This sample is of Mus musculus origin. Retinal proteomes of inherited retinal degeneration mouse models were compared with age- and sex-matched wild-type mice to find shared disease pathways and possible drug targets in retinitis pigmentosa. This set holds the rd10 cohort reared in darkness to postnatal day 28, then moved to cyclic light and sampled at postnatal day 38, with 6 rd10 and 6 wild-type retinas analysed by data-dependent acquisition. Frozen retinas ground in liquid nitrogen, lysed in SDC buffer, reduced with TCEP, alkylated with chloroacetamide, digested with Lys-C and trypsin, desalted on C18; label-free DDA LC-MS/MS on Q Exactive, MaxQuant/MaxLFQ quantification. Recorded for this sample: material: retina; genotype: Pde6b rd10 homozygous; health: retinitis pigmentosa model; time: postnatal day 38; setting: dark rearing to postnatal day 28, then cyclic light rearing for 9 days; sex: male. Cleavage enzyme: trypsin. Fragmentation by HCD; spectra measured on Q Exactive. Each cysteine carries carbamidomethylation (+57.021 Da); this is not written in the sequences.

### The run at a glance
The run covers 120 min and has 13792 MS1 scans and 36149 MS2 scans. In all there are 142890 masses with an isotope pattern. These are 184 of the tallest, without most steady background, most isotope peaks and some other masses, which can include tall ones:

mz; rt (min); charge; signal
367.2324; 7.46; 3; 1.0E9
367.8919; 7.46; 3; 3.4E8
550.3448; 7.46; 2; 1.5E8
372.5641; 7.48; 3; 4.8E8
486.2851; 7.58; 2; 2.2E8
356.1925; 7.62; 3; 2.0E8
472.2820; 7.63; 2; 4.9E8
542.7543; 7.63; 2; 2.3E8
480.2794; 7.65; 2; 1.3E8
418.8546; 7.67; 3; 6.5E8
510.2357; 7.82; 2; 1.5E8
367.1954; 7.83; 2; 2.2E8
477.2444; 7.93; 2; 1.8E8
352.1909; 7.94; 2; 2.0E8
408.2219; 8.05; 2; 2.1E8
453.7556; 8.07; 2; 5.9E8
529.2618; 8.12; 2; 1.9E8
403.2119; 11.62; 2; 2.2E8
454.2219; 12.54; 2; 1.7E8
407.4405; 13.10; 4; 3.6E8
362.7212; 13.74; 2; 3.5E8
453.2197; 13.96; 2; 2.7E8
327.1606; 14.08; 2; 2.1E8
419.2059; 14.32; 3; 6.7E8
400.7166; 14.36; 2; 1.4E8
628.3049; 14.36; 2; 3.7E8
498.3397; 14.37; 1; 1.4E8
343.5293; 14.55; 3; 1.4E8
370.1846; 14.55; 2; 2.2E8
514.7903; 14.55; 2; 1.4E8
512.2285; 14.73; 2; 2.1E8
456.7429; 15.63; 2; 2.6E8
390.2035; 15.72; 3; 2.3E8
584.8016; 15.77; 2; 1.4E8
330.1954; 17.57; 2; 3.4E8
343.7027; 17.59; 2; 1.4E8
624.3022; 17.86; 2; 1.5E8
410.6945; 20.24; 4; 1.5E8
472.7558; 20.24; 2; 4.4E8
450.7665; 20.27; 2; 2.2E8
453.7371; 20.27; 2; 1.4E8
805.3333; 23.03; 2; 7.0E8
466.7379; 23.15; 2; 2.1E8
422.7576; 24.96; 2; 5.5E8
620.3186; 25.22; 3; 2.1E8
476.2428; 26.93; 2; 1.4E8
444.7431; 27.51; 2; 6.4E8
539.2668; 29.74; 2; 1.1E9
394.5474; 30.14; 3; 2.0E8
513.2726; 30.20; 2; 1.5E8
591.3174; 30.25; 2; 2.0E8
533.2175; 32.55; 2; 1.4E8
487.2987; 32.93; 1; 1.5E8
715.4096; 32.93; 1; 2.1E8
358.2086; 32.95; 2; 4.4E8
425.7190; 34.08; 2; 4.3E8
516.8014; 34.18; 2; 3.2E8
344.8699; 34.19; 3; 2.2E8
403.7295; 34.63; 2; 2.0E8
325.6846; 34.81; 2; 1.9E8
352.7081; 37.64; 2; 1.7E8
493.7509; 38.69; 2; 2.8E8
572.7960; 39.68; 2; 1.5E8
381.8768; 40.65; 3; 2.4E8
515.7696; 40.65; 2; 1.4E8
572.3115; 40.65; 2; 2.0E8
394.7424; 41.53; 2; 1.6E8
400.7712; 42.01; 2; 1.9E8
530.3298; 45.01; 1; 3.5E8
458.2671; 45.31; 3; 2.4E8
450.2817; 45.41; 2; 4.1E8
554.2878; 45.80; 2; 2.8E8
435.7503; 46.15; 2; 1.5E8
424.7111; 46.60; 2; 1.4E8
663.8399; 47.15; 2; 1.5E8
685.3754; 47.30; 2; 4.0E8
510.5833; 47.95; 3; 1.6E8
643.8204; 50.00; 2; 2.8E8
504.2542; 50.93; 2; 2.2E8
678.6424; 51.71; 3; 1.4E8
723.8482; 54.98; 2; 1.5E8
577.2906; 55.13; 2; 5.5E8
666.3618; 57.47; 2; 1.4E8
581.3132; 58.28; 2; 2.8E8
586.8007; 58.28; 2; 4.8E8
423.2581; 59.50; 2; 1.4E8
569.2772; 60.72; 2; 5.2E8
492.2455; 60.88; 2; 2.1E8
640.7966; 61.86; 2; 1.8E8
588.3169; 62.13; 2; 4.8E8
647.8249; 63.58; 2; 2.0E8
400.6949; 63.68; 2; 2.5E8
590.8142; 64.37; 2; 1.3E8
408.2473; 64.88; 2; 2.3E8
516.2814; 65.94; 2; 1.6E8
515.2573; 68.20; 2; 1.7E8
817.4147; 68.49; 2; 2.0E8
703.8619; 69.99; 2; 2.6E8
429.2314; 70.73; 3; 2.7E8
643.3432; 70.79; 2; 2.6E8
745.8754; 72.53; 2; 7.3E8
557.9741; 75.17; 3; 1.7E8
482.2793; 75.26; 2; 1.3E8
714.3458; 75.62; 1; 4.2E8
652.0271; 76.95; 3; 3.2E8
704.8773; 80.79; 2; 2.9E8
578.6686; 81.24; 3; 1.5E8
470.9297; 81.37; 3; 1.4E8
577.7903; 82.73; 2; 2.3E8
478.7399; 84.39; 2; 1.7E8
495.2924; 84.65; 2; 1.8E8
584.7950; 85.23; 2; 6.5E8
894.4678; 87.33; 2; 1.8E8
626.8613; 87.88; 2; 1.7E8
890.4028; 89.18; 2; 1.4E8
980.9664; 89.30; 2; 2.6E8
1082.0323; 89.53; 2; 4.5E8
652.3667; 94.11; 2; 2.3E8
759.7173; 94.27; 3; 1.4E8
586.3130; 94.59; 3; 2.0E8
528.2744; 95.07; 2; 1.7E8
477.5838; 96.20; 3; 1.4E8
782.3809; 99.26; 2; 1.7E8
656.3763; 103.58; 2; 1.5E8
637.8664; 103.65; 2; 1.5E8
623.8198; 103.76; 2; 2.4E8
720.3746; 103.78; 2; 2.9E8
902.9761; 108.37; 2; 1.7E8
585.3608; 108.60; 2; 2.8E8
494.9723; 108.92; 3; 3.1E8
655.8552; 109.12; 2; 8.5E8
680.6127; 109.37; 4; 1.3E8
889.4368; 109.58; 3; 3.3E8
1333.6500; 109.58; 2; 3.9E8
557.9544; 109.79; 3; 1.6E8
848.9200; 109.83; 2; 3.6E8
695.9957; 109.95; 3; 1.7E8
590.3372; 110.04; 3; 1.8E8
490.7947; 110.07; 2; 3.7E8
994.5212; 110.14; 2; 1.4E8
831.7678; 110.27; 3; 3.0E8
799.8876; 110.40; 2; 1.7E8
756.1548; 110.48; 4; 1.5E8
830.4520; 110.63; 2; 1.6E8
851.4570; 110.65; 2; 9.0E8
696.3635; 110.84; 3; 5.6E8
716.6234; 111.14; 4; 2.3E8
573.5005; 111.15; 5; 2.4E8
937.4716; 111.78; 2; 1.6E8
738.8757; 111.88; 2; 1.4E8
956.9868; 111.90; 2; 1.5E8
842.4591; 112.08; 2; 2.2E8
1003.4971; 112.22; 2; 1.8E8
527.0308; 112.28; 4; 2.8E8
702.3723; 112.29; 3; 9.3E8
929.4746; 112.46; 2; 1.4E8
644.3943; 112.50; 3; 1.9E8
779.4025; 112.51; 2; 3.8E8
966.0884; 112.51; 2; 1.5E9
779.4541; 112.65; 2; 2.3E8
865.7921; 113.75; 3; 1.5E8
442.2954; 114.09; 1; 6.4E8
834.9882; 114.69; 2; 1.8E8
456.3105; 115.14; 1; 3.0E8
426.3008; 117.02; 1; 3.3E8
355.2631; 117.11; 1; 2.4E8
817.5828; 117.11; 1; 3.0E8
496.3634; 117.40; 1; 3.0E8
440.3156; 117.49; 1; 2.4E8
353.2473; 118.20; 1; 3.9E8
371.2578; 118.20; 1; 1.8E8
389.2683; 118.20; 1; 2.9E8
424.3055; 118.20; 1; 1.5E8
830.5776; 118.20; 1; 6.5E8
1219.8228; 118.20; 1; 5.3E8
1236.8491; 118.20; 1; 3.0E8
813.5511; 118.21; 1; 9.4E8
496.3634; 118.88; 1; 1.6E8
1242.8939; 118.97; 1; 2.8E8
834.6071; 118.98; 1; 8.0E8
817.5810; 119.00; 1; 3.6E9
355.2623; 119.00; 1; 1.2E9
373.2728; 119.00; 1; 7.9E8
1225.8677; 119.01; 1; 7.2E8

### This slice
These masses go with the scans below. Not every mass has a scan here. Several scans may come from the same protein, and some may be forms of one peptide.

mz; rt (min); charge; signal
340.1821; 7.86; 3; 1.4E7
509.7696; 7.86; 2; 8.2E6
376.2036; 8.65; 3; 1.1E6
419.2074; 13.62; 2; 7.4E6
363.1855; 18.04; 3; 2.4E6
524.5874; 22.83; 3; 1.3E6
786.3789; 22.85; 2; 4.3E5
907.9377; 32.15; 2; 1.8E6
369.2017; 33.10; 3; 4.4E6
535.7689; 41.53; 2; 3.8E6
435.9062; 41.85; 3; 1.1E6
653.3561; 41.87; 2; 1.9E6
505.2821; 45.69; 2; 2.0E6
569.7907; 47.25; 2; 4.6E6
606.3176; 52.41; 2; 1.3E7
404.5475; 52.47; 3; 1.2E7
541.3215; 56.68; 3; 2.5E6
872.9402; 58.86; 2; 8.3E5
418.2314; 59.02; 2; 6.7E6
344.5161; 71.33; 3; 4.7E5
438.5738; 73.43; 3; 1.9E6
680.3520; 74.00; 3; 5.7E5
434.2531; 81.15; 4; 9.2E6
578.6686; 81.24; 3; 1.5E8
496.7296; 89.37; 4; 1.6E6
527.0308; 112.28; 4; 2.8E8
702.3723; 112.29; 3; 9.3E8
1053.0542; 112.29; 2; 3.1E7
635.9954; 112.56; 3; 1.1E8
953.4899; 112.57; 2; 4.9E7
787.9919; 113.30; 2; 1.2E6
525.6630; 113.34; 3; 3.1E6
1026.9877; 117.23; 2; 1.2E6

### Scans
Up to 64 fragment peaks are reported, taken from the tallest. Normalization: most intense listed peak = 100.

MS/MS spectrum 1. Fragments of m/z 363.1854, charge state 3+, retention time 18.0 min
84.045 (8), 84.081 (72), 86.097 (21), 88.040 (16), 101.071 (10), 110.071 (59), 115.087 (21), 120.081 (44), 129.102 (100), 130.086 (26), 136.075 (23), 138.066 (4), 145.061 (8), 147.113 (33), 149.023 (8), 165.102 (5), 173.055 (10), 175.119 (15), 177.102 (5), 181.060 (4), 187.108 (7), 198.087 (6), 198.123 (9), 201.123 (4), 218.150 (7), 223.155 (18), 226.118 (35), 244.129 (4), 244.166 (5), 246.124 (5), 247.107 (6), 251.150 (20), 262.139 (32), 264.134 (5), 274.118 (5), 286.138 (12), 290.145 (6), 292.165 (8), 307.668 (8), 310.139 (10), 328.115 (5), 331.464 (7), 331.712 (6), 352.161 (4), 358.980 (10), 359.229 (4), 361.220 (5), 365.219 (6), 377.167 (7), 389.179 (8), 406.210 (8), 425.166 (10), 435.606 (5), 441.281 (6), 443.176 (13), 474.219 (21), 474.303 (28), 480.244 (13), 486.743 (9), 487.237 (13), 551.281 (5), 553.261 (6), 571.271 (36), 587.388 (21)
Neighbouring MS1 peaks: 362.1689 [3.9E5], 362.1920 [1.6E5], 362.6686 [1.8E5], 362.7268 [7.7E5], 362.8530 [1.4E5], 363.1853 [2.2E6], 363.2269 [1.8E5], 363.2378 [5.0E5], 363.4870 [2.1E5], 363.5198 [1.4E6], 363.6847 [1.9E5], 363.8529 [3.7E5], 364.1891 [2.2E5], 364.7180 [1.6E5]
Leading candidate: PQYKPPDDK (99%)
Assignments: 129.102 y1-H2O; 84.081 immonium K-NH3; 571.271 y5; 226.118 b2; 147.113 y1; 262.139 y2; 130.086 y1-NH3; 136.075 immonium Y; 474.219 y4; 88.040 immonium D; 487.237 y8-NH3(2+); 286.138 y5(2+); 310.139 PPD internal; 425.166 PPDD internal; 101.071 immonium Q; 486.743 y8-H2O(2+); 198.123 a2; 84.045 immonium Q-NH3; 389.179 b3; 307.668 b5(2+); 377.167 y3; 553.261 y5-H2O; 328.115 PDD internal; 244.129 y2-H2O

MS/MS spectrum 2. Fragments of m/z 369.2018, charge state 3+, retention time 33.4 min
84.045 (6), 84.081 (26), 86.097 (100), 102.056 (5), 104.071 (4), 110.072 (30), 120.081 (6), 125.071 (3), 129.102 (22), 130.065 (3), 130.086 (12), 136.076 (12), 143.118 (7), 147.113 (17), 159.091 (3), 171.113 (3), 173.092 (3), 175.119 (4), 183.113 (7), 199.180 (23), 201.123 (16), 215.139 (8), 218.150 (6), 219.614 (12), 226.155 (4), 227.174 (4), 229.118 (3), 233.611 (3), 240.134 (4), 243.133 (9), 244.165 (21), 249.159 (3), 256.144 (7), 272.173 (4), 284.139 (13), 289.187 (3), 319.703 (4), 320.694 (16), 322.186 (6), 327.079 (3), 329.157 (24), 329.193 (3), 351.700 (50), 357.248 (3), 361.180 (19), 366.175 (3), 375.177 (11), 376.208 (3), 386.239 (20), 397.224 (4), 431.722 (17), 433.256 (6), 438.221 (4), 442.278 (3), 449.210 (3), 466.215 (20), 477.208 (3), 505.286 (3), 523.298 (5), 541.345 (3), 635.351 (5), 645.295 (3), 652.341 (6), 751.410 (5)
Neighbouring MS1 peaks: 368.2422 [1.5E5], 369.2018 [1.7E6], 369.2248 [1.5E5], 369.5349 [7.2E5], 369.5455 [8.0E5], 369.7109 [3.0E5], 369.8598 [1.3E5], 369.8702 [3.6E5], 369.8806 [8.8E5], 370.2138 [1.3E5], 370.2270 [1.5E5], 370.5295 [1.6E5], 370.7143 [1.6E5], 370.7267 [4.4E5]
Leading candidate: RGDHPWIPK (99%)
Assignments: 86.097 immonium L/I; 110.072 immonium H; 84.081 immonium K-NH3; 329.157 b3; 129.102 y1-H2O; 244.165 y2; 466.215 b4; 431.722 b7(2+); 147.113 y1; 320.694 y5(2+); 284.139 PW internal; 130.086 y1-NH3; 375.177 b6(2+); 256.144 PW-CO internal; 226.155 y2-H2O; 397.224 PWI internal; 438.221 y7-NH3(2+); 357.248 y3; 366.175 b6-H2O(2+); 233.611 b4(2+); 159.091 immonium W

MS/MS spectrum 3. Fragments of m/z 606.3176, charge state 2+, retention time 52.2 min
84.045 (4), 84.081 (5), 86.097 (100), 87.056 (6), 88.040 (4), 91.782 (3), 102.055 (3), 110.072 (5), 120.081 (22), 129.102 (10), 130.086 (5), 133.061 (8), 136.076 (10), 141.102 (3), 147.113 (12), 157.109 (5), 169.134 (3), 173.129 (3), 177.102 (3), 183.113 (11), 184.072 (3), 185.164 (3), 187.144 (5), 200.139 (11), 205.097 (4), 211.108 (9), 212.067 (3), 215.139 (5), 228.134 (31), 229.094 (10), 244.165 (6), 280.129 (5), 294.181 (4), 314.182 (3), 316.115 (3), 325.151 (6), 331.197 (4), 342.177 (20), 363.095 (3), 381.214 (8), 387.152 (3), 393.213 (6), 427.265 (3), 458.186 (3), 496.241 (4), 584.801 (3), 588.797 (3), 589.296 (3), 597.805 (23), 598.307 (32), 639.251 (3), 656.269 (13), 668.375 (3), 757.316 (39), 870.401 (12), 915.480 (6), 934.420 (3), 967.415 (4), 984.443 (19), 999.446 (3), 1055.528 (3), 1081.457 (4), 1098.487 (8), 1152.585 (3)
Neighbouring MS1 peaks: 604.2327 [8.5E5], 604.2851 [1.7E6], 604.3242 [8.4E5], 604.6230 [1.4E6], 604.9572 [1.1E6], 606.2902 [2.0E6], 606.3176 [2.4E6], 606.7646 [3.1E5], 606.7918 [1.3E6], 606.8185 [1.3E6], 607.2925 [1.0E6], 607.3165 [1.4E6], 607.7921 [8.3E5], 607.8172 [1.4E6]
Leading candidate: RQGRTLYGFGG (90%)
Assignments: 86.097 immonium L/I; 598.307 prec-NH3(2+) iso1; 597.805 prec-NH3(2+); 120.081 immonium F; 136.076 immonium Y; 133.061 y2; 915.480 b8-NH3; 280.129 y3; 84.045 immonium Q-NH3; 1055.528 y10
Probably co-isolated: INNITCDSFK, charge 2, m/z 606.29; its peaks: 147.113 y1; 228.134 b2; 294.181 y2; 342.177 b3; 381.214 y3; 496.241 y4; 656.269 y5; 757.316 y6; 870.401 y7; 984.443 y8; 1098.487 y9

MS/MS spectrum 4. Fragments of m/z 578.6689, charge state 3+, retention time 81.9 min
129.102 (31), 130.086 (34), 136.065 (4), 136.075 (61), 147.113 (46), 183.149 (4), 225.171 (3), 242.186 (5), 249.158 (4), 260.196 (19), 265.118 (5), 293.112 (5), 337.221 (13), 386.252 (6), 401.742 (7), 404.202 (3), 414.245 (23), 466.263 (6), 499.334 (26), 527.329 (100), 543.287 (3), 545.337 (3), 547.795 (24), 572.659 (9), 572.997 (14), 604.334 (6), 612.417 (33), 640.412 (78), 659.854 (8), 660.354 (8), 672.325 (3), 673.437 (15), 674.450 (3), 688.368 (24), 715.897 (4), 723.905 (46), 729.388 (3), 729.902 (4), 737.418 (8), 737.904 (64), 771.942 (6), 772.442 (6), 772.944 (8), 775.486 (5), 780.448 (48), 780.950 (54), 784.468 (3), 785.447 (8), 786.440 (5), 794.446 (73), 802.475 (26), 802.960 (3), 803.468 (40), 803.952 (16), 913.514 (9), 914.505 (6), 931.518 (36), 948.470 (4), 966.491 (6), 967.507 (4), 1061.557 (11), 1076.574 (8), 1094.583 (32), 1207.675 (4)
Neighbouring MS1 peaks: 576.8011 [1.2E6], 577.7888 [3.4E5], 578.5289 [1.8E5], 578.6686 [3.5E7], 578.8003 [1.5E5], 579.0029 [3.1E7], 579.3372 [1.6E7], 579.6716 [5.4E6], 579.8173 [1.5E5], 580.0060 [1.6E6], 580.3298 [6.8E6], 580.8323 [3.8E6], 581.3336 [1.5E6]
Leading candidate: RISGLIYEETRGVLK (99%)
Assignments: 527.329 b5; 640.412 b6; 794.446 b14(2+); 737.904 b13(2+); 136.075 immonium Y; 780.950 y14-H2O(2+) iso1; 780.448 y14-H2O(2+); 147.113 y1; 723.905 y13-H2O(2+); 803.468 b7; 931.518 y8; 130.086 y1-NH3; 612.417 a6; 1094.583 y9; 129.102 y1-H2O; 499.334 a5; 802.475 y7; 547.795 y9(2+); 688.368 b12(2+); 414.245 b4; 260.196 y2; 673.437 y6; 572.997 prec-NH3(3+); 337.221 y6(2+); 1061.557 b9; 572.659 prec-H2O(3+); 913.514 y8-H2O; 660.354 b11(2+) iso1; 659.854 b11(2+); 785.447 y7-NH3; 1076.574 y9-H2O; 401.742 y7(2+); 466.263 y8(2+); 604.334 y10(2+); 386.252 a4; 914.505 b8-H2O; 775.486 a7; 242.186 y2-H2O; 293.112 YE internal; 265.118 YE-CO internal; 1207.675 y10; 784.468 y7-H2O; 729.388 b13-NH3(2+)

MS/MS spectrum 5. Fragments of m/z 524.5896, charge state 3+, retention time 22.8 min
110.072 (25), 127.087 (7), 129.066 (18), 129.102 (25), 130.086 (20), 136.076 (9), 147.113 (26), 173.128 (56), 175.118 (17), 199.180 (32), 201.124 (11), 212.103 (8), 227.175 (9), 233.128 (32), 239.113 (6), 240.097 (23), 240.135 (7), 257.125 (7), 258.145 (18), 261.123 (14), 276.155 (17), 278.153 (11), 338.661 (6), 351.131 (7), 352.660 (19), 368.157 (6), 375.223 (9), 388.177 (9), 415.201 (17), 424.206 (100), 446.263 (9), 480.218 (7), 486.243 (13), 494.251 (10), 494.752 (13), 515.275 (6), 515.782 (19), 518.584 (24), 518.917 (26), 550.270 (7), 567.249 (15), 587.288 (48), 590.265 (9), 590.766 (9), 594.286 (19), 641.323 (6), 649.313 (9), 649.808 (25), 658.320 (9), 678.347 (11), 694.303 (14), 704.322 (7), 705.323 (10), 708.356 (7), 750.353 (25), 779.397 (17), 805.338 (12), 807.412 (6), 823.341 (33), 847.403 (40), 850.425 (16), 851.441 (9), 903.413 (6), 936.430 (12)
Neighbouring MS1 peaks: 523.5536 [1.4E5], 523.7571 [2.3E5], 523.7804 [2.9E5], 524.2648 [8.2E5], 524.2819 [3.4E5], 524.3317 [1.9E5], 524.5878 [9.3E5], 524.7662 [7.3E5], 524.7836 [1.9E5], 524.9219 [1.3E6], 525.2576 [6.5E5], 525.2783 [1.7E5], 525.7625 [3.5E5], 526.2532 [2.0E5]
Leading candidate: QQQAEHATTMAVEK (99%)
Assignments: 147.113 y1; 518.917 prec-NH3(3+); 110.072 immonium H; 129.102 y1-H2O; 649.808 y12-NH3(2+); 518.584 prec-H2O(3+); 240.097 b2-NH3; 130.086 y1-NH3; 352.660 b6-H2O(2+); 594.286 y11(2+); 258.145 y2-H2O; 779.397 y7; 276.155 y2; 850.425 y8; 567.249 b5-H2O; 494.752 y9(2+) iso1; 678.347 y6; 494.251 y9(2+); 590.766 b11-H2O(2+) iso1; 446.263 y4; 590.265 b11-H2O(2+); 388.177 b7-H2O(2+); 649.313 y12-H2O(2+); 375.223 y3; 658.320 y12(2+); 257.125 b2; 239.113 b2-H2O; 368.157 b3-NH3

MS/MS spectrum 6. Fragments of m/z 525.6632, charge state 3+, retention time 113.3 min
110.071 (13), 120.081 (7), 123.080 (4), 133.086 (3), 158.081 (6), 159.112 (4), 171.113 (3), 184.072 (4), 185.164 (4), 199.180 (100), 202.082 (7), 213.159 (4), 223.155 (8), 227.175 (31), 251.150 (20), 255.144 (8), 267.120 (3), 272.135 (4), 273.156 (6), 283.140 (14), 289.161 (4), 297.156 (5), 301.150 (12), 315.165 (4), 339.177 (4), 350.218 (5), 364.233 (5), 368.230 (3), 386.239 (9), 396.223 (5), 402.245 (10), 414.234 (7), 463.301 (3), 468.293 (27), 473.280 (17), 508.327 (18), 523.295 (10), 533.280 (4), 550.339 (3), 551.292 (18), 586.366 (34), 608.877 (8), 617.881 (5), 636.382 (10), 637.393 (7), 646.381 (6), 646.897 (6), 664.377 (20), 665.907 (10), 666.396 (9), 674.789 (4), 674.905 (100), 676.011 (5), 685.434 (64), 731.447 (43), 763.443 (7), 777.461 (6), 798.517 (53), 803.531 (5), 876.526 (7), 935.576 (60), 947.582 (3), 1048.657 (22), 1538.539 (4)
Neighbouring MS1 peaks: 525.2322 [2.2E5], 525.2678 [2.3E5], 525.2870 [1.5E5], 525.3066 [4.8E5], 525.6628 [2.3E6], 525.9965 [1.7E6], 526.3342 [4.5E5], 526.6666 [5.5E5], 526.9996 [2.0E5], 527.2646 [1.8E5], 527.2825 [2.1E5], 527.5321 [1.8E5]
Leading candidate: ILGGSVLHLVLALRGG (99%)
Assignments: 199.180 a2; 674.905 y14(2+); 685.434 y7; 935.576 y9; 798.517 y8; 731.447 y15(2+); 586.366 y6; 227.175 b2; 468.293 y9(2+); 1048.657 y10; 251.150 LH internal; 473.280 y5; 110.071 immonium H; 301.150 GGSV internal; 402.245 y4; 666.396 y14-NH3(2+); 223.155 LH-CO internal; 608.877 y12-H2O(2+); 202.082 GGS internal; 637.393 y13-H2O(2+); 777.461 b8; 350.218 VLH internal; 617.881 y12(2+); 364.233 LHL internal; 213.159 VL internal; 289.161 y3; 184.072 GGS-H2O internal; 272.135 y3-NH3; 315.165 LGGS internal; 185.164 VL-CO internal; 463.301 VLHL internal; 171.113 LG internal

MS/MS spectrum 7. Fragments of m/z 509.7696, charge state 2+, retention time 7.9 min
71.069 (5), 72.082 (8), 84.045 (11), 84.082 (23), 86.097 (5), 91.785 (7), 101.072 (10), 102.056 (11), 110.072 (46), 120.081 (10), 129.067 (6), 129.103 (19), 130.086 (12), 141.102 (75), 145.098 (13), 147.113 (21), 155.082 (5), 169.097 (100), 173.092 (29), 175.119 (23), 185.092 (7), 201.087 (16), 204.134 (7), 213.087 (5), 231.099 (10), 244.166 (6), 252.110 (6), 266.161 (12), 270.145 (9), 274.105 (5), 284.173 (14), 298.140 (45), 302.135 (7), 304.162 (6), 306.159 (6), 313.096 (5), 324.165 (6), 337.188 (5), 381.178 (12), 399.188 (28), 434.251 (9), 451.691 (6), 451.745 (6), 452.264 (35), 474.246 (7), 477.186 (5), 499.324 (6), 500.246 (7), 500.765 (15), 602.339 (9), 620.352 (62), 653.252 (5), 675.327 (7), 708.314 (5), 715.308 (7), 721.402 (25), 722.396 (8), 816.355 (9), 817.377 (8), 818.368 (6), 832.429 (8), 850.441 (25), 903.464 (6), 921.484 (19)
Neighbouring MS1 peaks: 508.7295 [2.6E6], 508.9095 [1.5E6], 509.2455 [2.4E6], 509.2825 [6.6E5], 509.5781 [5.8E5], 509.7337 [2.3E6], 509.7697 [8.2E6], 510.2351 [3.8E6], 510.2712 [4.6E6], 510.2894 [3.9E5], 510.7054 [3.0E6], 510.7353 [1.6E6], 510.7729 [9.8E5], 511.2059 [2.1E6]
Leading candidate: PAETPAPAHK (99%)
Assignments: 169.097 b2; 141.102 a2; 620.352 y6; 110.072 immonium H; 298.140 b3; 452.264 y4; 173.092 AE-CO internal; 399.188 b4; 721.402 y7; 850.441 y8; 84.082 immonium K-NH3; 147.113 y1; 921.484 y9; 129.103 y1-H2O; 201.087 AE internal; 500.765 prec-H2O(2+); 284.173 y2; 381.178 b4-H2O; 266.161 y2-H2O; 130.086 y1-NH3; 102.056 immonium E; 84.045 immonium E-H2O; 231.099 ET internal; 270.145 a3; 434.251 y4-H2O; 832.429 y8-H2O; 474.246 PAPAH internal; 302.135 AET internal; 306.159 PAH internal; 903.464 y9-H2O; 213.087 ET-H2O internal; 337.188 PAPA internal

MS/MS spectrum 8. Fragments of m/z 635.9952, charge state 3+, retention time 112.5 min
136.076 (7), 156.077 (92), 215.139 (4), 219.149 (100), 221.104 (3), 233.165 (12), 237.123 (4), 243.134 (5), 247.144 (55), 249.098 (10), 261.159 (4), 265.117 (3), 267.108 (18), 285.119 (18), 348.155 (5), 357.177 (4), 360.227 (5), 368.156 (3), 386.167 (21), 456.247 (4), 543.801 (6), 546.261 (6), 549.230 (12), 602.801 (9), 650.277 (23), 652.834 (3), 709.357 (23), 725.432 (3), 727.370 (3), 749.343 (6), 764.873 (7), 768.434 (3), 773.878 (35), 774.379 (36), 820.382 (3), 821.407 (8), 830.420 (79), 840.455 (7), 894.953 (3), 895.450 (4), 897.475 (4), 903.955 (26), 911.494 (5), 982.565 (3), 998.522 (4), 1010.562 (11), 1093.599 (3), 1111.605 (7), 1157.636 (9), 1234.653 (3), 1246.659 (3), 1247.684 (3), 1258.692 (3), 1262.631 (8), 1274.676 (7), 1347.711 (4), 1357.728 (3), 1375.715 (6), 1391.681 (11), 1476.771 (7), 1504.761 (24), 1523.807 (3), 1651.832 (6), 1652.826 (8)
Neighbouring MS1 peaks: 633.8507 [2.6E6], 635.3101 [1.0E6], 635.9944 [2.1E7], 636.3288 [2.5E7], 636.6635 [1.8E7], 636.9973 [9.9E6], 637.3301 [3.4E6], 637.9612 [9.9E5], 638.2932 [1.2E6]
Leading candidate: VFLENVIRDAVTYTEH (99%)
Assignments: 219.149 a2; 156.077 y1; 830.420 y14(2+); 247.144 b2; 774.379 y13(2+) iso1; 773.878 y13(2+); 903.955 y15(2+); 709.357 y12(2+); 650.277 y5; 386.167 y3; 267.108 y2-H2O; 285.119 y2; 549.230 y4; 233.165 FL-CO internal; 602.801 y10(2+); 1157.636 b10; 821.407 y14-H2O(2+); 136.076 immonium Y; 764.873 y13-H2O(2+); 749.343 y6; 546.261 y9(2+); 543.801 b9(2+); 243.134 LE internal; 360.227 b3; 215.139 LE-CO internal; 237.123 TY-CO internal; 895.450 y15-H2O(2+) iso1; 261.159 FL internal; 456.247 LENV internal; 357.177 LEN internal; 265.117 TY internal; 820.382 y7; 894.953 y15-H2O(2+); 368.156 y3-H2O

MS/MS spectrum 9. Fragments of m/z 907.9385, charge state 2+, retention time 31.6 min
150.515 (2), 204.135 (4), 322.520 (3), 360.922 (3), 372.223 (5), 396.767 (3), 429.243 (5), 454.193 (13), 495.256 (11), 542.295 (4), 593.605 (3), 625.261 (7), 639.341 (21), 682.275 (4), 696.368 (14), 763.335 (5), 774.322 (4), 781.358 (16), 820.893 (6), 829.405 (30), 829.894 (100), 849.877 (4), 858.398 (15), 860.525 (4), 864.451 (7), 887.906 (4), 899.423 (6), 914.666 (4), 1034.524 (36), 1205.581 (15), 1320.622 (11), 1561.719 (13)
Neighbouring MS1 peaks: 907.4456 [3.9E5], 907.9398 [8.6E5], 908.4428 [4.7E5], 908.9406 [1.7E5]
Leading candidate: no peptide assigned

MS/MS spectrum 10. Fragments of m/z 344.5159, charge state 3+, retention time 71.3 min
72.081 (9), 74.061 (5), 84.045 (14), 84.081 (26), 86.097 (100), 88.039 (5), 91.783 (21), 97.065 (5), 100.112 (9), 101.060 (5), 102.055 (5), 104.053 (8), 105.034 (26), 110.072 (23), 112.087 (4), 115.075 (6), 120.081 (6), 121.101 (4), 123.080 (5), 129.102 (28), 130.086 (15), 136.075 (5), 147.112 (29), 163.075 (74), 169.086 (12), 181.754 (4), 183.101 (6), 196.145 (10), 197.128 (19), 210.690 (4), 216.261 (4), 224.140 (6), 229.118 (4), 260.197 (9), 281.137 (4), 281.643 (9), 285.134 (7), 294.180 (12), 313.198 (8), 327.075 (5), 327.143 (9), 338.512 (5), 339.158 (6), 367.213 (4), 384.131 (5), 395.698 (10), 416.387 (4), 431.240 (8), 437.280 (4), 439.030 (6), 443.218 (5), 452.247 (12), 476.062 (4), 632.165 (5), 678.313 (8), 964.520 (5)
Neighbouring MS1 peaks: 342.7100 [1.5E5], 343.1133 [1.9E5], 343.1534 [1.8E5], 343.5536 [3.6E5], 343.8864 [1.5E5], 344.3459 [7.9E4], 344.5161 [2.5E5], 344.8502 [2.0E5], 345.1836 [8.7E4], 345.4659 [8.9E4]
Leading candidate: QLLDMHFK (99%)
Assignments: 86.097 immonium L/I; 147.112 y1; 129.102 y1-H2O; 84.081 immonium K-NH3; 110.072 immonium H; 130.086 y1-NH3; 84.045 immonium Q-NH3; 294.180 y2; 395.698 y6(2+); 281.643 y4(2+); 431.240 y3; 104.053 immonium M; 224.140 b2-H2O; 120.081 immonium F; 339.158 y5(2+); 74.061 y1(2+); 88.039 immonium D; 338.512 prec-H2O(3+); 384.131 DMH internal; 443.218 b7(2+)

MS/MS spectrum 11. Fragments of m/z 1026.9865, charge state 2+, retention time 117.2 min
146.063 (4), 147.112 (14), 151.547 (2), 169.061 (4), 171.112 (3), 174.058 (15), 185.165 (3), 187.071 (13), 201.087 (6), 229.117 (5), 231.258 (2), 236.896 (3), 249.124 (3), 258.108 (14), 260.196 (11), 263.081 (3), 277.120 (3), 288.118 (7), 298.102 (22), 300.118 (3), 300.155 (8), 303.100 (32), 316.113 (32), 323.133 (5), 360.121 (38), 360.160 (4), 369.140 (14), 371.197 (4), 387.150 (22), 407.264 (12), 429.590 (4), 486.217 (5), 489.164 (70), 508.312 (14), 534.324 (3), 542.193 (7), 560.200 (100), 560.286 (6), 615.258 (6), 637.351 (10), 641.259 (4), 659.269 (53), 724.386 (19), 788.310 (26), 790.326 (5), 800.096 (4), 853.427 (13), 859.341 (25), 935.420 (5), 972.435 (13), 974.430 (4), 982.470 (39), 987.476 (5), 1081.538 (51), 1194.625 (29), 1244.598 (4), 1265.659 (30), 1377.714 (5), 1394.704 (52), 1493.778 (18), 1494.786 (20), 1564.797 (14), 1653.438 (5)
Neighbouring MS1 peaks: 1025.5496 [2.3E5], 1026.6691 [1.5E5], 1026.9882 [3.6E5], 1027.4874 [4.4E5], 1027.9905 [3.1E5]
Leading candidate: [Acetyl]-MEGEAVEAIVEESETFIK (99%)
Assignments: 560.200 b5; 489.164 b4; 659.269 b6; 1394.704 y12; 1081.538 y9; 982.470 y8; 360.121 b3; 316.113 EGE internal; 303.100 b2; 1265.659 y11; 1194.625 y10; 788.310 b7; 859.341 b8; 387.150 EGEA internal; 298.102 EGE-H2O internal; 1494.786 y13 iso1; 724.386 y6; 1493.778 y13; 174.058 b1; 508.312 y4; 1564.797 y14; 147.112 y1; 258.108 GEA internal; 972.435 b9; 187.071 EG internal; 853.427 y7; 407.264 y3; 260.196 y2; 637.351 y5; 300.155 EAV internal; 542.193 b5-H2O; 201.087 EA internal; 229.117 VE internal; 146.063 a1; 641.259 b6-H2O; 169.061 EG-H2O internal; 171.112 AV internal; 249.124 TF internal

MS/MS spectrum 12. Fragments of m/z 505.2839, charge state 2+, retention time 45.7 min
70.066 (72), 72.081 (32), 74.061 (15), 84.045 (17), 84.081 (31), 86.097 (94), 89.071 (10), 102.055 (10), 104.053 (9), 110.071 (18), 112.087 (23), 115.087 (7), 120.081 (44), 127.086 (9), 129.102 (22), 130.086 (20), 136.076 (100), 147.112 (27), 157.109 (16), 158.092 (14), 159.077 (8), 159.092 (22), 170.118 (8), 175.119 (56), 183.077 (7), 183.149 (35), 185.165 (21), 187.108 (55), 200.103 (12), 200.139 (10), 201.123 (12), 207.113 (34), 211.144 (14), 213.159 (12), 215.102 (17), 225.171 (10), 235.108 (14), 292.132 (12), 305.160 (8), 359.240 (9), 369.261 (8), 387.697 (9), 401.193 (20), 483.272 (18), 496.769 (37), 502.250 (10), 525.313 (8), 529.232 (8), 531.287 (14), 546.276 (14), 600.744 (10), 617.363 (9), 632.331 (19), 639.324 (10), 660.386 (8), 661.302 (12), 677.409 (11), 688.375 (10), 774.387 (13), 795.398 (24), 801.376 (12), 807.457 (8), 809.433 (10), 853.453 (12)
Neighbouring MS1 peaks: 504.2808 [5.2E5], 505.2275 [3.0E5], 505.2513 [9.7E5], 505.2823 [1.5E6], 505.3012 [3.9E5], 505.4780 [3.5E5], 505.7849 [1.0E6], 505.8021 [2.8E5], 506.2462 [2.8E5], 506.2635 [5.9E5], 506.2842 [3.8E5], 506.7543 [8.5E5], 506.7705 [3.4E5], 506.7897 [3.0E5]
Leading candidate: RLTPGYFR (99%)
Assignments: 136.076 immonium Y; 86.097 immonium L/I; 70.066 immonium P; 175.119 y1; 120.081 immonium F; 496.769 prec-NH3(2+); 112.087 immonium R-NH3; 157.109 y1-H2O; 74.061 immonium T; 158.092 y1-NH3; 853.453 y7; 688.375 b6; 639.324 y5; 305.160 y2-NH3; 525.313 b5

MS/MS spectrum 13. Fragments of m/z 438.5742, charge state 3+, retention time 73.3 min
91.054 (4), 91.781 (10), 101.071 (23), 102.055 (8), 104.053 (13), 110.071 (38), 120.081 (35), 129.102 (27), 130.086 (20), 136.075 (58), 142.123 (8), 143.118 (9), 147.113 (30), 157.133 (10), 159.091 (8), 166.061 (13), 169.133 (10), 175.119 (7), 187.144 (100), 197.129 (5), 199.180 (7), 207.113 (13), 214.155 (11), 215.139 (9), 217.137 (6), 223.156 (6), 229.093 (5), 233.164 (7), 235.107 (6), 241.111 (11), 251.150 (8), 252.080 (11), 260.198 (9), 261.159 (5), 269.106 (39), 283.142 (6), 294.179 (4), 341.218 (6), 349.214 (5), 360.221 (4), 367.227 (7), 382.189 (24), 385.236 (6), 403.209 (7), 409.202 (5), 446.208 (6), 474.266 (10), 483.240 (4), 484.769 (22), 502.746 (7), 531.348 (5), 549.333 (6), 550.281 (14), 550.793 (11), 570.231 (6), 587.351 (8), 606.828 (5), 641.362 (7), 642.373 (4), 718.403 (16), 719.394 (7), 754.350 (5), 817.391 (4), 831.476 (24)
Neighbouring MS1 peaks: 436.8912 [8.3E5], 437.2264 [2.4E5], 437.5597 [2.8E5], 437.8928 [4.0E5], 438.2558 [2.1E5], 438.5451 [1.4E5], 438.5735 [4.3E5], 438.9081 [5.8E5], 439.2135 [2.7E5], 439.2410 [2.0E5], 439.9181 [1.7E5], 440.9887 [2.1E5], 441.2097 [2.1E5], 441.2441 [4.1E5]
Leading candidate: TIMHLMINNVK (99%)
Assignments: 187.144 a2; 110.071 immonium H; 147.113 y1; 129.102 y1-H2O; 831.476 y7; 382.189 IMH internal; 484.769 y8(2+); 130.086 y1-NH3; 104.053 immonium M; 474.266 y4; 215.139 b2; 587.351 y5; 197.129 b2-H2O; 606.828 y10(2+); 483.240 b4; 294.179 y5(2+); 360.221 y3

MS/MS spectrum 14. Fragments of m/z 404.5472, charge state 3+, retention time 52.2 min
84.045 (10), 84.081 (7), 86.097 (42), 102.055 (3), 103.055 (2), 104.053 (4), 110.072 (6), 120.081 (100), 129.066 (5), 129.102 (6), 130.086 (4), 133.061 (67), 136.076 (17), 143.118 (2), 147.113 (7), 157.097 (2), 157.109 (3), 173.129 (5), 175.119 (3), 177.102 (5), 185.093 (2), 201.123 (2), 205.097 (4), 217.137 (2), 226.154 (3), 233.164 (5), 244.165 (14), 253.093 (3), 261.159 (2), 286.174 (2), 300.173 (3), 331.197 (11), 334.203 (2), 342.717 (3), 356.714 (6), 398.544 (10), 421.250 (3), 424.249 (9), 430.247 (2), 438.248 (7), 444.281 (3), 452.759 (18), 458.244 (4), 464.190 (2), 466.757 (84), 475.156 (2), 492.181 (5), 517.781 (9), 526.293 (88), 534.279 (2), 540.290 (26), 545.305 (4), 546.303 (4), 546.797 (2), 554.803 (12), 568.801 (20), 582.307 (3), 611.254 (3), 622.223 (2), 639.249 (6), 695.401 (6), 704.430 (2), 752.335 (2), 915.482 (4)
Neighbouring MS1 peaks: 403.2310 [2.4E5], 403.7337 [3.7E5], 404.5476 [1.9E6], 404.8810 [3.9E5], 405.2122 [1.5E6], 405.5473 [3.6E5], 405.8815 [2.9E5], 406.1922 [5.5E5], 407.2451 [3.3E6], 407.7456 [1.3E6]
Leading candidate: RQGRTLYGFGG (99%)
Assignments: 120.081 immonium F; 466.757 b8(2+); 133.061 y2; 86.097 immonium L/I; 540.290 b9(2+); 568.801 b10(2+); 136.076 immonium Y; 84.045 immonium Q-NH3; 398.544 prec-H2O(3+); 438.248 b7(2+); 695.401 b6-NH3; 356.714 b6(2+); 177.102 GF-CO internal; 915.482 b8-NH3; 205.097 GF internal; 458.244 b8-NH3(2+); 582.307 b5-NH3; 300.173 b5(2+)

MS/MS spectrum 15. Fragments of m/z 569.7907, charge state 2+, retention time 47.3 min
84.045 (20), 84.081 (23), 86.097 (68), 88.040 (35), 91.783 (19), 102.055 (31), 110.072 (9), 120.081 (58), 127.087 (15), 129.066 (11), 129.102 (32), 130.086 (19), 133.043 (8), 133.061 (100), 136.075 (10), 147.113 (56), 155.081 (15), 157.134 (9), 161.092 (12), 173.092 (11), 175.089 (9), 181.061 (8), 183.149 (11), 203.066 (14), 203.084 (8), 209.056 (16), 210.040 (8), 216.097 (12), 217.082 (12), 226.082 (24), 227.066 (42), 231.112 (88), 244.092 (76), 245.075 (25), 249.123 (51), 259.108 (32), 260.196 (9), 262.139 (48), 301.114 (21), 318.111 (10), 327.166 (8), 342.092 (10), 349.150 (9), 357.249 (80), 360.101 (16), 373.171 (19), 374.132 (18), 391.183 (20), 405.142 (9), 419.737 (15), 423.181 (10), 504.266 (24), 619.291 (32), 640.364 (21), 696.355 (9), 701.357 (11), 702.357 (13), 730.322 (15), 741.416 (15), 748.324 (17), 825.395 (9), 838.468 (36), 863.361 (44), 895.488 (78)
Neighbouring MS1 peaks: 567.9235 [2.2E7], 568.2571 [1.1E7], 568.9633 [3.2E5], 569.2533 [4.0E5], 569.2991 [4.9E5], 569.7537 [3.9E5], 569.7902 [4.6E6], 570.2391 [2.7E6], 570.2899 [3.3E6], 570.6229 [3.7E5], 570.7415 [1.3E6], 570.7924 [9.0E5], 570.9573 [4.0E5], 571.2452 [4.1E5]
Leading candidate: DQGPTAPDPLK (99%)
Assignments: 357.249 y3; 895.488 y9; 244.092 b2; 86.097 immonium L/I; 147.113 y1; 227.066 b2-NH3; 838.468 y8; 88.040 a1; 129.102 y1-H2O; 226.082 b2-H2O; 84.081 immonium K-NH3; 301.114 b3; 640.364 y6; 84.045 immonium Q-NH3; 130.086 y1-NH3; 741.416 y7; 419.737 y8(2+); 216.097 a2; 260.196 y2; 327.166 GPTA internal

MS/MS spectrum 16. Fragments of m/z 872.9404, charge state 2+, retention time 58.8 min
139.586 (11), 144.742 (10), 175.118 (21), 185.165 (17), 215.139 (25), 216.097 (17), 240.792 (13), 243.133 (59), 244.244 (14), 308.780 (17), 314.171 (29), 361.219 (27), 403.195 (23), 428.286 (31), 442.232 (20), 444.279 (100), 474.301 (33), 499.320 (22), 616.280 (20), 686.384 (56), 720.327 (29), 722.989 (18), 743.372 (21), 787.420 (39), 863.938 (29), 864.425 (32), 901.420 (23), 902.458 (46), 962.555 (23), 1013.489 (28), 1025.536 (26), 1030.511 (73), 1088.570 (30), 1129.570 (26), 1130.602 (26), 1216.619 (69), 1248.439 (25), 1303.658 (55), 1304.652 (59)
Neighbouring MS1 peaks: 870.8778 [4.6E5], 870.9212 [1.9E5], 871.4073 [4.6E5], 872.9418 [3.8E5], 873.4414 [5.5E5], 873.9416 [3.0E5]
Leading candidate: LEAQSSVQDTPDIVSR (99%)
Assignments: 1030.511 y9; 1216.619 y11; 243.133 b2; 1304.652 y12 iso1; 686.384 y6; 1303.658 y12; 902.458 y8; 787.420 y7; 474.301 y4; 864.425 prec-NH3(2+); 863.938 prec-H2O(2+); 314.171 b3; 1013.489 y9-NH3; 361.219 y3; 1129.570 y10; 215.139 a2; 743.372 y14-NH3(2+); 175.118 y1; 442.232 b4; 216.097 QS internal

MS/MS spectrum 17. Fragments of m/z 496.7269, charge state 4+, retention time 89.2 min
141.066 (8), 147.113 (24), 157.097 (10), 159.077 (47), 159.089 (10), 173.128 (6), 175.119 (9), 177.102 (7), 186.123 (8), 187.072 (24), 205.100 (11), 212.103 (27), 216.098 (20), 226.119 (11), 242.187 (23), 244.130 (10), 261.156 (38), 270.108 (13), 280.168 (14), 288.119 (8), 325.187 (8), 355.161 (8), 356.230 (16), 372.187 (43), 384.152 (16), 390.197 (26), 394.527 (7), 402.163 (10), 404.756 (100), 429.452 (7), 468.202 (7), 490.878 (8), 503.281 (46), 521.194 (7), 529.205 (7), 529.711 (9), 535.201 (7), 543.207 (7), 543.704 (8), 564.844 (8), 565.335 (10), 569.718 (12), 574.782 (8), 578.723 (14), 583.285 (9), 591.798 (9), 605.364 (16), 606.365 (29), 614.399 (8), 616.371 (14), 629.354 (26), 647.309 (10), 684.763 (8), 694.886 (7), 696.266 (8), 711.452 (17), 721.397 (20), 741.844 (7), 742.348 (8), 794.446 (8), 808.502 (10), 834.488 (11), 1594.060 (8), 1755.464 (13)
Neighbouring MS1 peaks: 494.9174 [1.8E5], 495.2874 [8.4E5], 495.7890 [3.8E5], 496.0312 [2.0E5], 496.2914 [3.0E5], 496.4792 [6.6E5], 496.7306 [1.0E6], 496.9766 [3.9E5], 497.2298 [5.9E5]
Leading candidate: unassigned

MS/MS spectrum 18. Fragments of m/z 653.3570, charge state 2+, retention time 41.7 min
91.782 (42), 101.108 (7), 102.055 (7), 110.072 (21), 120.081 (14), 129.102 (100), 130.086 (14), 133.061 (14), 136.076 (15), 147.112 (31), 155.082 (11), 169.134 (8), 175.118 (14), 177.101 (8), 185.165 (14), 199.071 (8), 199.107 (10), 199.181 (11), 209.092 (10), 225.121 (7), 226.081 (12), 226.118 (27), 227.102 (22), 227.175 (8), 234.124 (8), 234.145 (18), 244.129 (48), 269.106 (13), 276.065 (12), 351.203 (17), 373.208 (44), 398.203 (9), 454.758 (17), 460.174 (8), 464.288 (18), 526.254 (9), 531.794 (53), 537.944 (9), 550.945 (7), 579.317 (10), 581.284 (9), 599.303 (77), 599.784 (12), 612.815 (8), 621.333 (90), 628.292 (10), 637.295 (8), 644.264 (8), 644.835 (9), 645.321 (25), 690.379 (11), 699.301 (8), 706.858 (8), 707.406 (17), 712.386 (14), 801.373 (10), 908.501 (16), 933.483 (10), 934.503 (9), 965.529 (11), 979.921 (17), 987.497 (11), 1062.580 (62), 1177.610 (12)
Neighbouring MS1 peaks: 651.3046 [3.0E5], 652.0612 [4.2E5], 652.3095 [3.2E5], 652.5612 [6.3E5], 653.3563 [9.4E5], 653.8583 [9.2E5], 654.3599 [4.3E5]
Leading candidate: KDPGPVIPEPEK (99%)
Assignments: 129.102 y1-H2O; 599.303 y5; 1062.580 y10; 531.794 y10(2+); 244.129 b2; 373.208 y3; 147.112 y1; 226.118 b2-H2O; 227.102 b2-NH3; 464.288 PGPVI internal; 351.203 PGPV internal; 707.406 b7; 454.758 y8(2+); 908.501 y8; 712.386 y6; 130.086 y1-NH3; 1177.610 y11; 155.082 PG internal; 965.529 y9; 690.379 b7-NH3; 644.835 prec-NH3(2+); 398.203 b4; 101.108 a1; 102.055 immonium E

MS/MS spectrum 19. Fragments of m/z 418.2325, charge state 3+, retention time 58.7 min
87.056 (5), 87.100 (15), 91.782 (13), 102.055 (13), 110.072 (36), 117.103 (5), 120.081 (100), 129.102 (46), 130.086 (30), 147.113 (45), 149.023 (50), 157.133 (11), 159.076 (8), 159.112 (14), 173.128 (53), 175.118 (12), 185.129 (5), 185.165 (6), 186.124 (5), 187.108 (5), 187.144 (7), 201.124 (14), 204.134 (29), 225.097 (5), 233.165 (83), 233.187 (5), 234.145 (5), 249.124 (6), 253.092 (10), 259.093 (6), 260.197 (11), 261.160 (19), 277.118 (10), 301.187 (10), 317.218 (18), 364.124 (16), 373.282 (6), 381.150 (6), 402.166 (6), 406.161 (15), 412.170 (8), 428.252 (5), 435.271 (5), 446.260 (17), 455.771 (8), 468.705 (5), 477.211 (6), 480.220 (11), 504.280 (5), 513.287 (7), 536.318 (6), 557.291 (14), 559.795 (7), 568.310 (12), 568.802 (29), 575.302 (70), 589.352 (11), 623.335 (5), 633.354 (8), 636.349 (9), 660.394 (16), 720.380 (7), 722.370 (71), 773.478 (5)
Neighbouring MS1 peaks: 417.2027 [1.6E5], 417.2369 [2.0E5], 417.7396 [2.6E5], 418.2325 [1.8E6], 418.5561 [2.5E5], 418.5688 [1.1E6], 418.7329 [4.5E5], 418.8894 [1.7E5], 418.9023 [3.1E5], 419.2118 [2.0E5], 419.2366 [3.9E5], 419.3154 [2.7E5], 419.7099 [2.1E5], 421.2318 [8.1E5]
Leading candidate: VQDHIASELLK (90%)
Assignments: 129.102 y1-H2O; 147.113 y1; 110.072 immonium H; 130.086 y1-NH3; 568.802 y10-NH3(2+); 660.394 y6; 102.055 immonium E; 568.310 y10-H2O(2+); 480.220 b4; 260.197 y2; 589.352 y5; 455.771 y8(2+); 513.287 y9(2+); 187.144 y3(2+); 373.282 y3; 381.150 QDH internal; 773.478 y7; 504.280 y9-H2O(2+)
Probably co-isolated: LFEELGK, charge 2, m/z 418.23; its peaks: 204.134 y2; 261.160 b2; 317.218 y3; 446.260 y4; 575.302 y5; 722.370 y6

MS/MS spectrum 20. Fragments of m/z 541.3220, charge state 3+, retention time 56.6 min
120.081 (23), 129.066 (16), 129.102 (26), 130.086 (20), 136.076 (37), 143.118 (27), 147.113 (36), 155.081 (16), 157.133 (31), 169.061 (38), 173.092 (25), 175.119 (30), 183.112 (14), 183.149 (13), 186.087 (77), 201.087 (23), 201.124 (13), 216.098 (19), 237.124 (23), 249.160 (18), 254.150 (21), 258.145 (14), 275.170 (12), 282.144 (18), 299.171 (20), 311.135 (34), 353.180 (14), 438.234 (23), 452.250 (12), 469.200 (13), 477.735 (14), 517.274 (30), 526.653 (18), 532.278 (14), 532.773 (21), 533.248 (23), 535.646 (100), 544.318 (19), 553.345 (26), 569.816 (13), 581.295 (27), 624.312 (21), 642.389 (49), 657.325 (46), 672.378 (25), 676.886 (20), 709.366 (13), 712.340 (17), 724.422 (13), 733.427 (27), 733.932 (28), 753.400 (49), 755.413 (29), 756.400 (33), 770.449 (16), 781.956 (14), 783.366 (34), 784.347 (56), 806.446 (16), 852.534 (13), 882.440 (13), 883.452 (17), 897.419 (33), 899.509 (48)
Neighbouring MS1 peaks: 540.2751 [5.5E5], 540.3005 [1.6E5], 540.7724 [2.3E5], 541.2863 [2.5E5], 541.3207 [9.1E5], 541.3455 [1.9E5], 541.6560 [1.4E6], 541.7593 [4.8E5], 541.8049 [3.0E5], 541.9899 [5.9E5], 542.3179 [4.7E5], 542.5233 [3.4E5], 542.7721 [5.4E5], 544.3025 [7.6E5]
Leading candidate: RLTISAPLPRPTSGR (99%)
Assignments: 535.646 prec-NH3(3+); 642.389 b6; 753.400 y7-NH3; 517.274 y5; 175.119 y1; 733.932 y14(2+) iso1; 733.427 y14(2+); 553.345 b10(2+); 676.886 y13(2+); 569.816 y11(2+); 724.422 b14(2+); 852.534 b8
Probably co-isolated: EAVAMESFAK, charge 2, m/z 541.76; its peaks: 147.113 y1; 201.087 b2; 452.250 y4; 581.295 y5; 783.366 y7; 882.440 y8

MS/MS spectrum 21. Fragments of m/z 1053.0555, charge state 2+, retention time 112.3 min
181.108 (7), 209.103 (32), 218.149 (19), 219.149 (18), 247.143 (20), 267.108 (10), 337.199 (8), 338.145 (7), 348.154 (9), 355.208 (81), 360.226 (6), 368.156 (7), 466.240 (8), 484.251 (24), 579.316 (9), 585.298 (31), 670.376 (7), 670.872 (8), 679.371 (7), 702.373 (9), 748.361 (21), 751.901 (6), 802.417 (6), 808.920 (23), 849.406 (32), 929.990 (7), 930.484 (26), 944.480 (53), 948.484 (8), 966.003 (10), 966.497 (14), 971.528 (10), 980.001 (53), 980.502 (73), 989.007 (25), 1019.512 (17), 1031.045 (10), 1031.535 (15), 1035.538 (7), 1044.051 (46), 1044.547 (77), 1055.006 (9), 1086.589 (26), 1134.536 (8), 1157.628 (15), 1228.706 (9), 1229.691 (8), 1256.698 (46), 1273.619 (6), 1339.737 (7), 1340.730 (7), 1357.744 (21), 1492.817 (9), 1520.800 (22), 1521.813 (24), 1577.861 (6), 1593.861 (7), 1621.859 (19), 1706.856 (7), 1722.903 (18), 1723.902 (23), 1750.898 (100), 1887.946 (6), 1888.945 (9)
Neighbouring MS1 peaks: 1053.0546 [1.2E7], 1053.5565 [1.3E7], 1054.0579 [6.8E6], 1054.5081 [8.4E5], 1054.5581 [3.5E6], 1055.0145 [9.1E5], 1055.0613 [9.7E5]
Relative to scan 8, this peptide measures about 199.13 Da heavier. Shared peaks include that scan's b2, b3 and b10. Moved by the same mass: scan 8's y1 to 355.208 (y3 here), y2 to 484.251 (y4 here), y3 to 585.298 (y5 here), y4 to 748.361 (y6 here), y5 to 849.406 (y7 here).
Leading candidate: VFLENVIRDAVTYTEHAK (99%)
Assignments: 1750.898 b15; 355.208 y3; 1044.547 prec-NH3(2+); 980.502 b17(2+) iso1; 944.480 b16(2+); 980.001 b17(2+); 1256.698 b11; 1044.051 prec-H2O(2+); 849.406 y7; 209.103 HA internal; 585.298 y5; 1086.589 b9; 1521.813 b13 iso1; 484.251 y4; 1723.902 a15 iso1; 808.920 y14(2+); 1520.800 b13; 748.361 y6; 1357.744 b12; 247.143 b2; 218.149 y2; 1621.859 b14; 1722.903 a15; 219.149 a2; 1019.512 y9; 1157.628 b10; 267.108 EH internal; 1888.945 b16 iso1; 1492.817 a13; 1228.706 a11; 702.373 b6; 579.316 b10(2+); 337.199 y3-H2O; 466.240 y4-H2O; 1134.536 y10; 948.484 y8; 670.872 b12-H2O(2+) iso1; 929.990 y16(2+); 1340.730 b12-NH3; 338.145 EHA internal; 670.376 b12-H2O(2+); 368.156 TEH internal; 1339.737 b12-H2O; 1593.861 a14; 181.108 HA-CO internal; 679.371 b12(2+); 360.226 b3; 1887.946 b16; 1273.619 y11-NH3; 751.901 y13(2+)

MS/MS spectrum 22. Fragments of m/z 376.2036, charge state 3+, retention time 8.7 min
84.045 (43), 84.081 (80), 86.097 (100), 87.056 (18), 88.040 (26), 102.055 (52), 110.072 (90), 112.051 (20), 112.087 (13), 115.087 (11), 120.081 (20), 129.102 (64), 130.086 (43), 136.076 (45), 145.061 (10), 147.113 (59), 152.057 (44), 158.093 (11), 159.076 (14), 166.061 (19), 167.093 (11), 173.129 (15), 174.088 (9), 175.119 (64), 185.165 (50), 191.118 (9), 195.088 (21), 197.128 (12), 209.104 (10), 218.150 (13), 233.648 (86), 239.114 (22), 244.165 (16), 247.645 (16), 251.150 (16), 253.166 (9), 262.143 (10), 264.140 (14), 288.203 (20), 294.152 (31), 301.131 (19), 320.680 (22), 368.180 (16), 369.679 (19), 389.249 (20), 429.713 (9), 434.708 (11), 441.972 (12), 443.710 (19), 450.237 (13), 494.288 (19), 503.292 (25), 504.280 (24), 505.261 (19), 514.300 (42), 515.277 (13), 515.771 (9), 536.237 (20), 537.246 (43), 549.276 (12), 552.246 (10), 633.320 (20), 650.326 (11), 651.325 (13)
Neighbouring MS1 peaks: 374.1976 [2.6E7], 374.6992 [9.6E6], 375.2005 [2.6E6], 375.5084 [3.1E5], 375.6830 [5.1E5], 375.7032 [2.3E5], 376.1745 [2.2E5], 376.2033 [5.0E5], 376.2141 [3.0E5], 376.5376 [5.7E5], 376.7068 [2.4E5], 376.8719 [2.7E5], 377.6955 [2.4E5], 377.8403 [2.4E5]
Leading candidate: LRSHEDTLR (99%)
Assignments: 86.097 immonium L/I; 110.072 immonium H; 175.119 y1; 102.055 immonium E; 84.045 immonium E-H2O; 88.040 immonium D; 504.280 y4; 389.249 y3; 288.203 y2; 633.320 y5; 369.679 b6(2+); 494.288 b4; 247.645 b4(2+); 112.087 immonium R-NH3; 158.093 y1-NH3; 253.166 b2-NH3

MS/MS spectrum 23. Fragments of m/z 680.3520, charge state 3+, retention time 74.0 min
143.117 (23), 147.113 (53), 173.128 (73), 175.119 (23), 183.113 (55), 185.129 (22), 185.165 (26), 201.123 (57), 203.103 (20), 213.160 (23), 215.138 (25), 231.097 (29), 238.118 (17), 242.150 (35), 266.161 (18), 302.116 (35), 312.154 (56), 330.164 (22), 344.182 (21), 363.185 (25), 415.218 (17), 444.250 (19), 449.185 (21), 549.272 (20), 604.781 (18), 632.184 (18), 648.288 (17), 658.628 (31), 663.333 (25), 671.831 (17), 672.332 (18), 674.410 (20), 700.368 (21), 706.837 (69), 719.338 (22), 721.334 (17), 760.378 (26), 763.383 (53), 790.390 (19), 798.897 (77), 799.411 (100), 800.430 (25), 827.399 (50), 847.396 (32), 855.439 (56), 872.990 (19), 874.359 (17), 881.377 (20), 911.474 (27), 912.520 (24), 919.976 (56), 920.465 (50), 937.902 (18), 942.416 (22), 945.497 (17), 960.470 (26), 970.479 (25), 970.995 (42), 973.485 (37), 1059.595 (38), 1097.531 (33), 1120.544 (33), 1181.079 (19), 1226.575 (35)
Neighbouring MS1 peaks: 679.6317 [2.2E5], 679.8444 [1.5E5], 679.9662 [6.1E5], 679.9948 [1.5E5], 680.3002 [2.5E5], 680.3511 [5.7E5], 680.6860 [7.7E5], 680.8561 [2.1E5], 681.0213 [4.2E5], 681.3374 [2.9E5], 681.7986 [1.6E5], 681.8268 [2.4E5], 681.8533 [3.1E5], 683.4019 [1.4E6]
Leading candidate: VTELALSVEHLQNQNSEK (99%)
Assignments: 798.897 y14(2+); 173.128 a2; 706.837 y12(2+); 201.123 b2; 312.154 b3-H2O; 855.439 y15(2+); 919.976 y16(2+); 183.113 b2-H2O; 147.113 y1; 763.383 y13(2+); 1226.575 y10; 242.150 LQ internal; 1097.531 y9; 847.396 y7; 231.097 TE internal; 960.470 y8; 363.185 y3; 970.479 y17(2+); 663.333 y11(2+); 185.129 LA internal; 330.164 b3; 719.338 y6; 344.182 TEL internal; 549.272 y9(2+); 203.103 TE-CO internal; 790.390 y14-NH3(2+); 604.781 y10-H2O(2+); 415.218 TELA internal

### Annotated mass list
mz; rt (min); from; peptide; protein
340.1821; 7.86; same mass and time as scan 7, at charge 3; PAETPAPAHK; Dlst
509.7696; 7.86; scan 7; PAETPAPAHK; Dlst
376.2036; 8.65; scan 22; LRSHEDTLR; Crocc
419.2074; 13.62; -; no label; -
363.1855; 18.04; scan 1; PQYKPPDDK; Map6
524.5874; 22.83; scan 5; QQQAEHATTMAVEK; Crocc
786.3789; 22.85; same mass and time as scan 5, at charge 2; QQQAEHATTMAVEK; Crocc
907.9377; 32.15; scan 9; no label; -
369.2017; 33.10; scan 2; RGDHPWIPK; Map6
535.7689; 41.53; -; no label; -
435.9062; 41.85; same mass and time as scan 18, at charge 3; KDPGPVIPEPEK; Map6
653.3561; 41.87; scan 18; KDPGPVIPEPEK; Map6
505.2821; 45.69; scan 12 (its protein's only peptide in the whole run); RLTPGYFR; Zfp593os (rests on one peptide)
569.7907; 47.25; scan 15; DQGPTAPDPLK; Map6
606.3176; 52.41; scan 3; RQGRTLYGFGG; H4c1
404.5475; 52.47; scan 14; RQGRTLYGFGG; H4c1
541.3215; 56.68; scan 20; RLTISAPLPRPTSGR; Dnm3
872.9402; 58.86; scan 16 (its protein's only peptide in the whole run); LEAQSSVQDTPDIVSR; Pacs2 (rests on one peptide)
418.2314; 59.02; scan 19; VQDHIASELLK; Map6
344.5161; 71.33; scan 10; QLLDMHFK; Ctcf
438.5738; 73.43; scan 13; TIMHLMINNVK; Dnm3
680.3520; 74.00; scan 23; VTELALSVEHLQNQNSEK; Crocc
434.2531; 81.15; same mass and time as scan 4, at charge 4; RISGLIYEETRGVLK; H4c1
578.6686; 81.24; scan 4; RISGLIYEETRGVLK; H4c1
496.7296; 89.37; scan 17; no label; -
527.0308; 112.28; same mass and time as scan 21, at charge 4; VFLENVIRDAVTYTEHAK; H4c1
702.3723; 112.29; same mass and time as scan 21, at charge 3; VFLENVIRDAVTYTEHAK; H4c1
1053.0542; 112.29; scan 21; VFLENVIRDAVTYTEHAK; H4c1
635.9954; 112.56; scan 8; VFLENVIRDAVTYTEH; H4c1
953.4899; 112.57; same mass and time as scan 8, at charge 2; VFLENVIRDAVTYTEH; H4c1
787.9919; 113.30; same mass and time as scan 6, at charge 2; ILGGSVLHLVLALRGG; Nedd8
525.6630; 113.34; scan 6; ILGGSVLHLVLALRGG; Nedd8
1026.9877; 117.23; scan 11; [Acetyl]-MEGEAVEAIVEESETFIK; Ctcf

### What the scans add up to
- Scans 1, 2, 15, 18 and 19: 5 peptides of Microtubule-associated protein 6 (Map6, Q7TSJ2). These scans cover residues 166-174, 450-458, 663-673, 717-728 and 863-873 of its 906 residues.
- Scans 3, 4, 8, 14 and 21: 4 peptides of Histone H4 (H4c1, P62806). These scans cover residues 46-78 and 93-103 of its 103 residues.
- Scans 5, 22 and 23: 3 peptides of Rootletin (Crocc, Q8CJ40). These scans cover residues 401-418, 774-787 and 1883-1891 of its 2009 residues.
- Scans 10 and 11: 2 peptides of Transcriptional repressor CTCF (Ctcf, Q61164). These scans cover residues 1-18 and 536-543 of its 736 residues.
- Scans 13 and 20: 2 peptides of Dynamin-3 (Dnm3, Q8BZ98). These scans cover residues 678-688 and 773-787 of its 863 residues.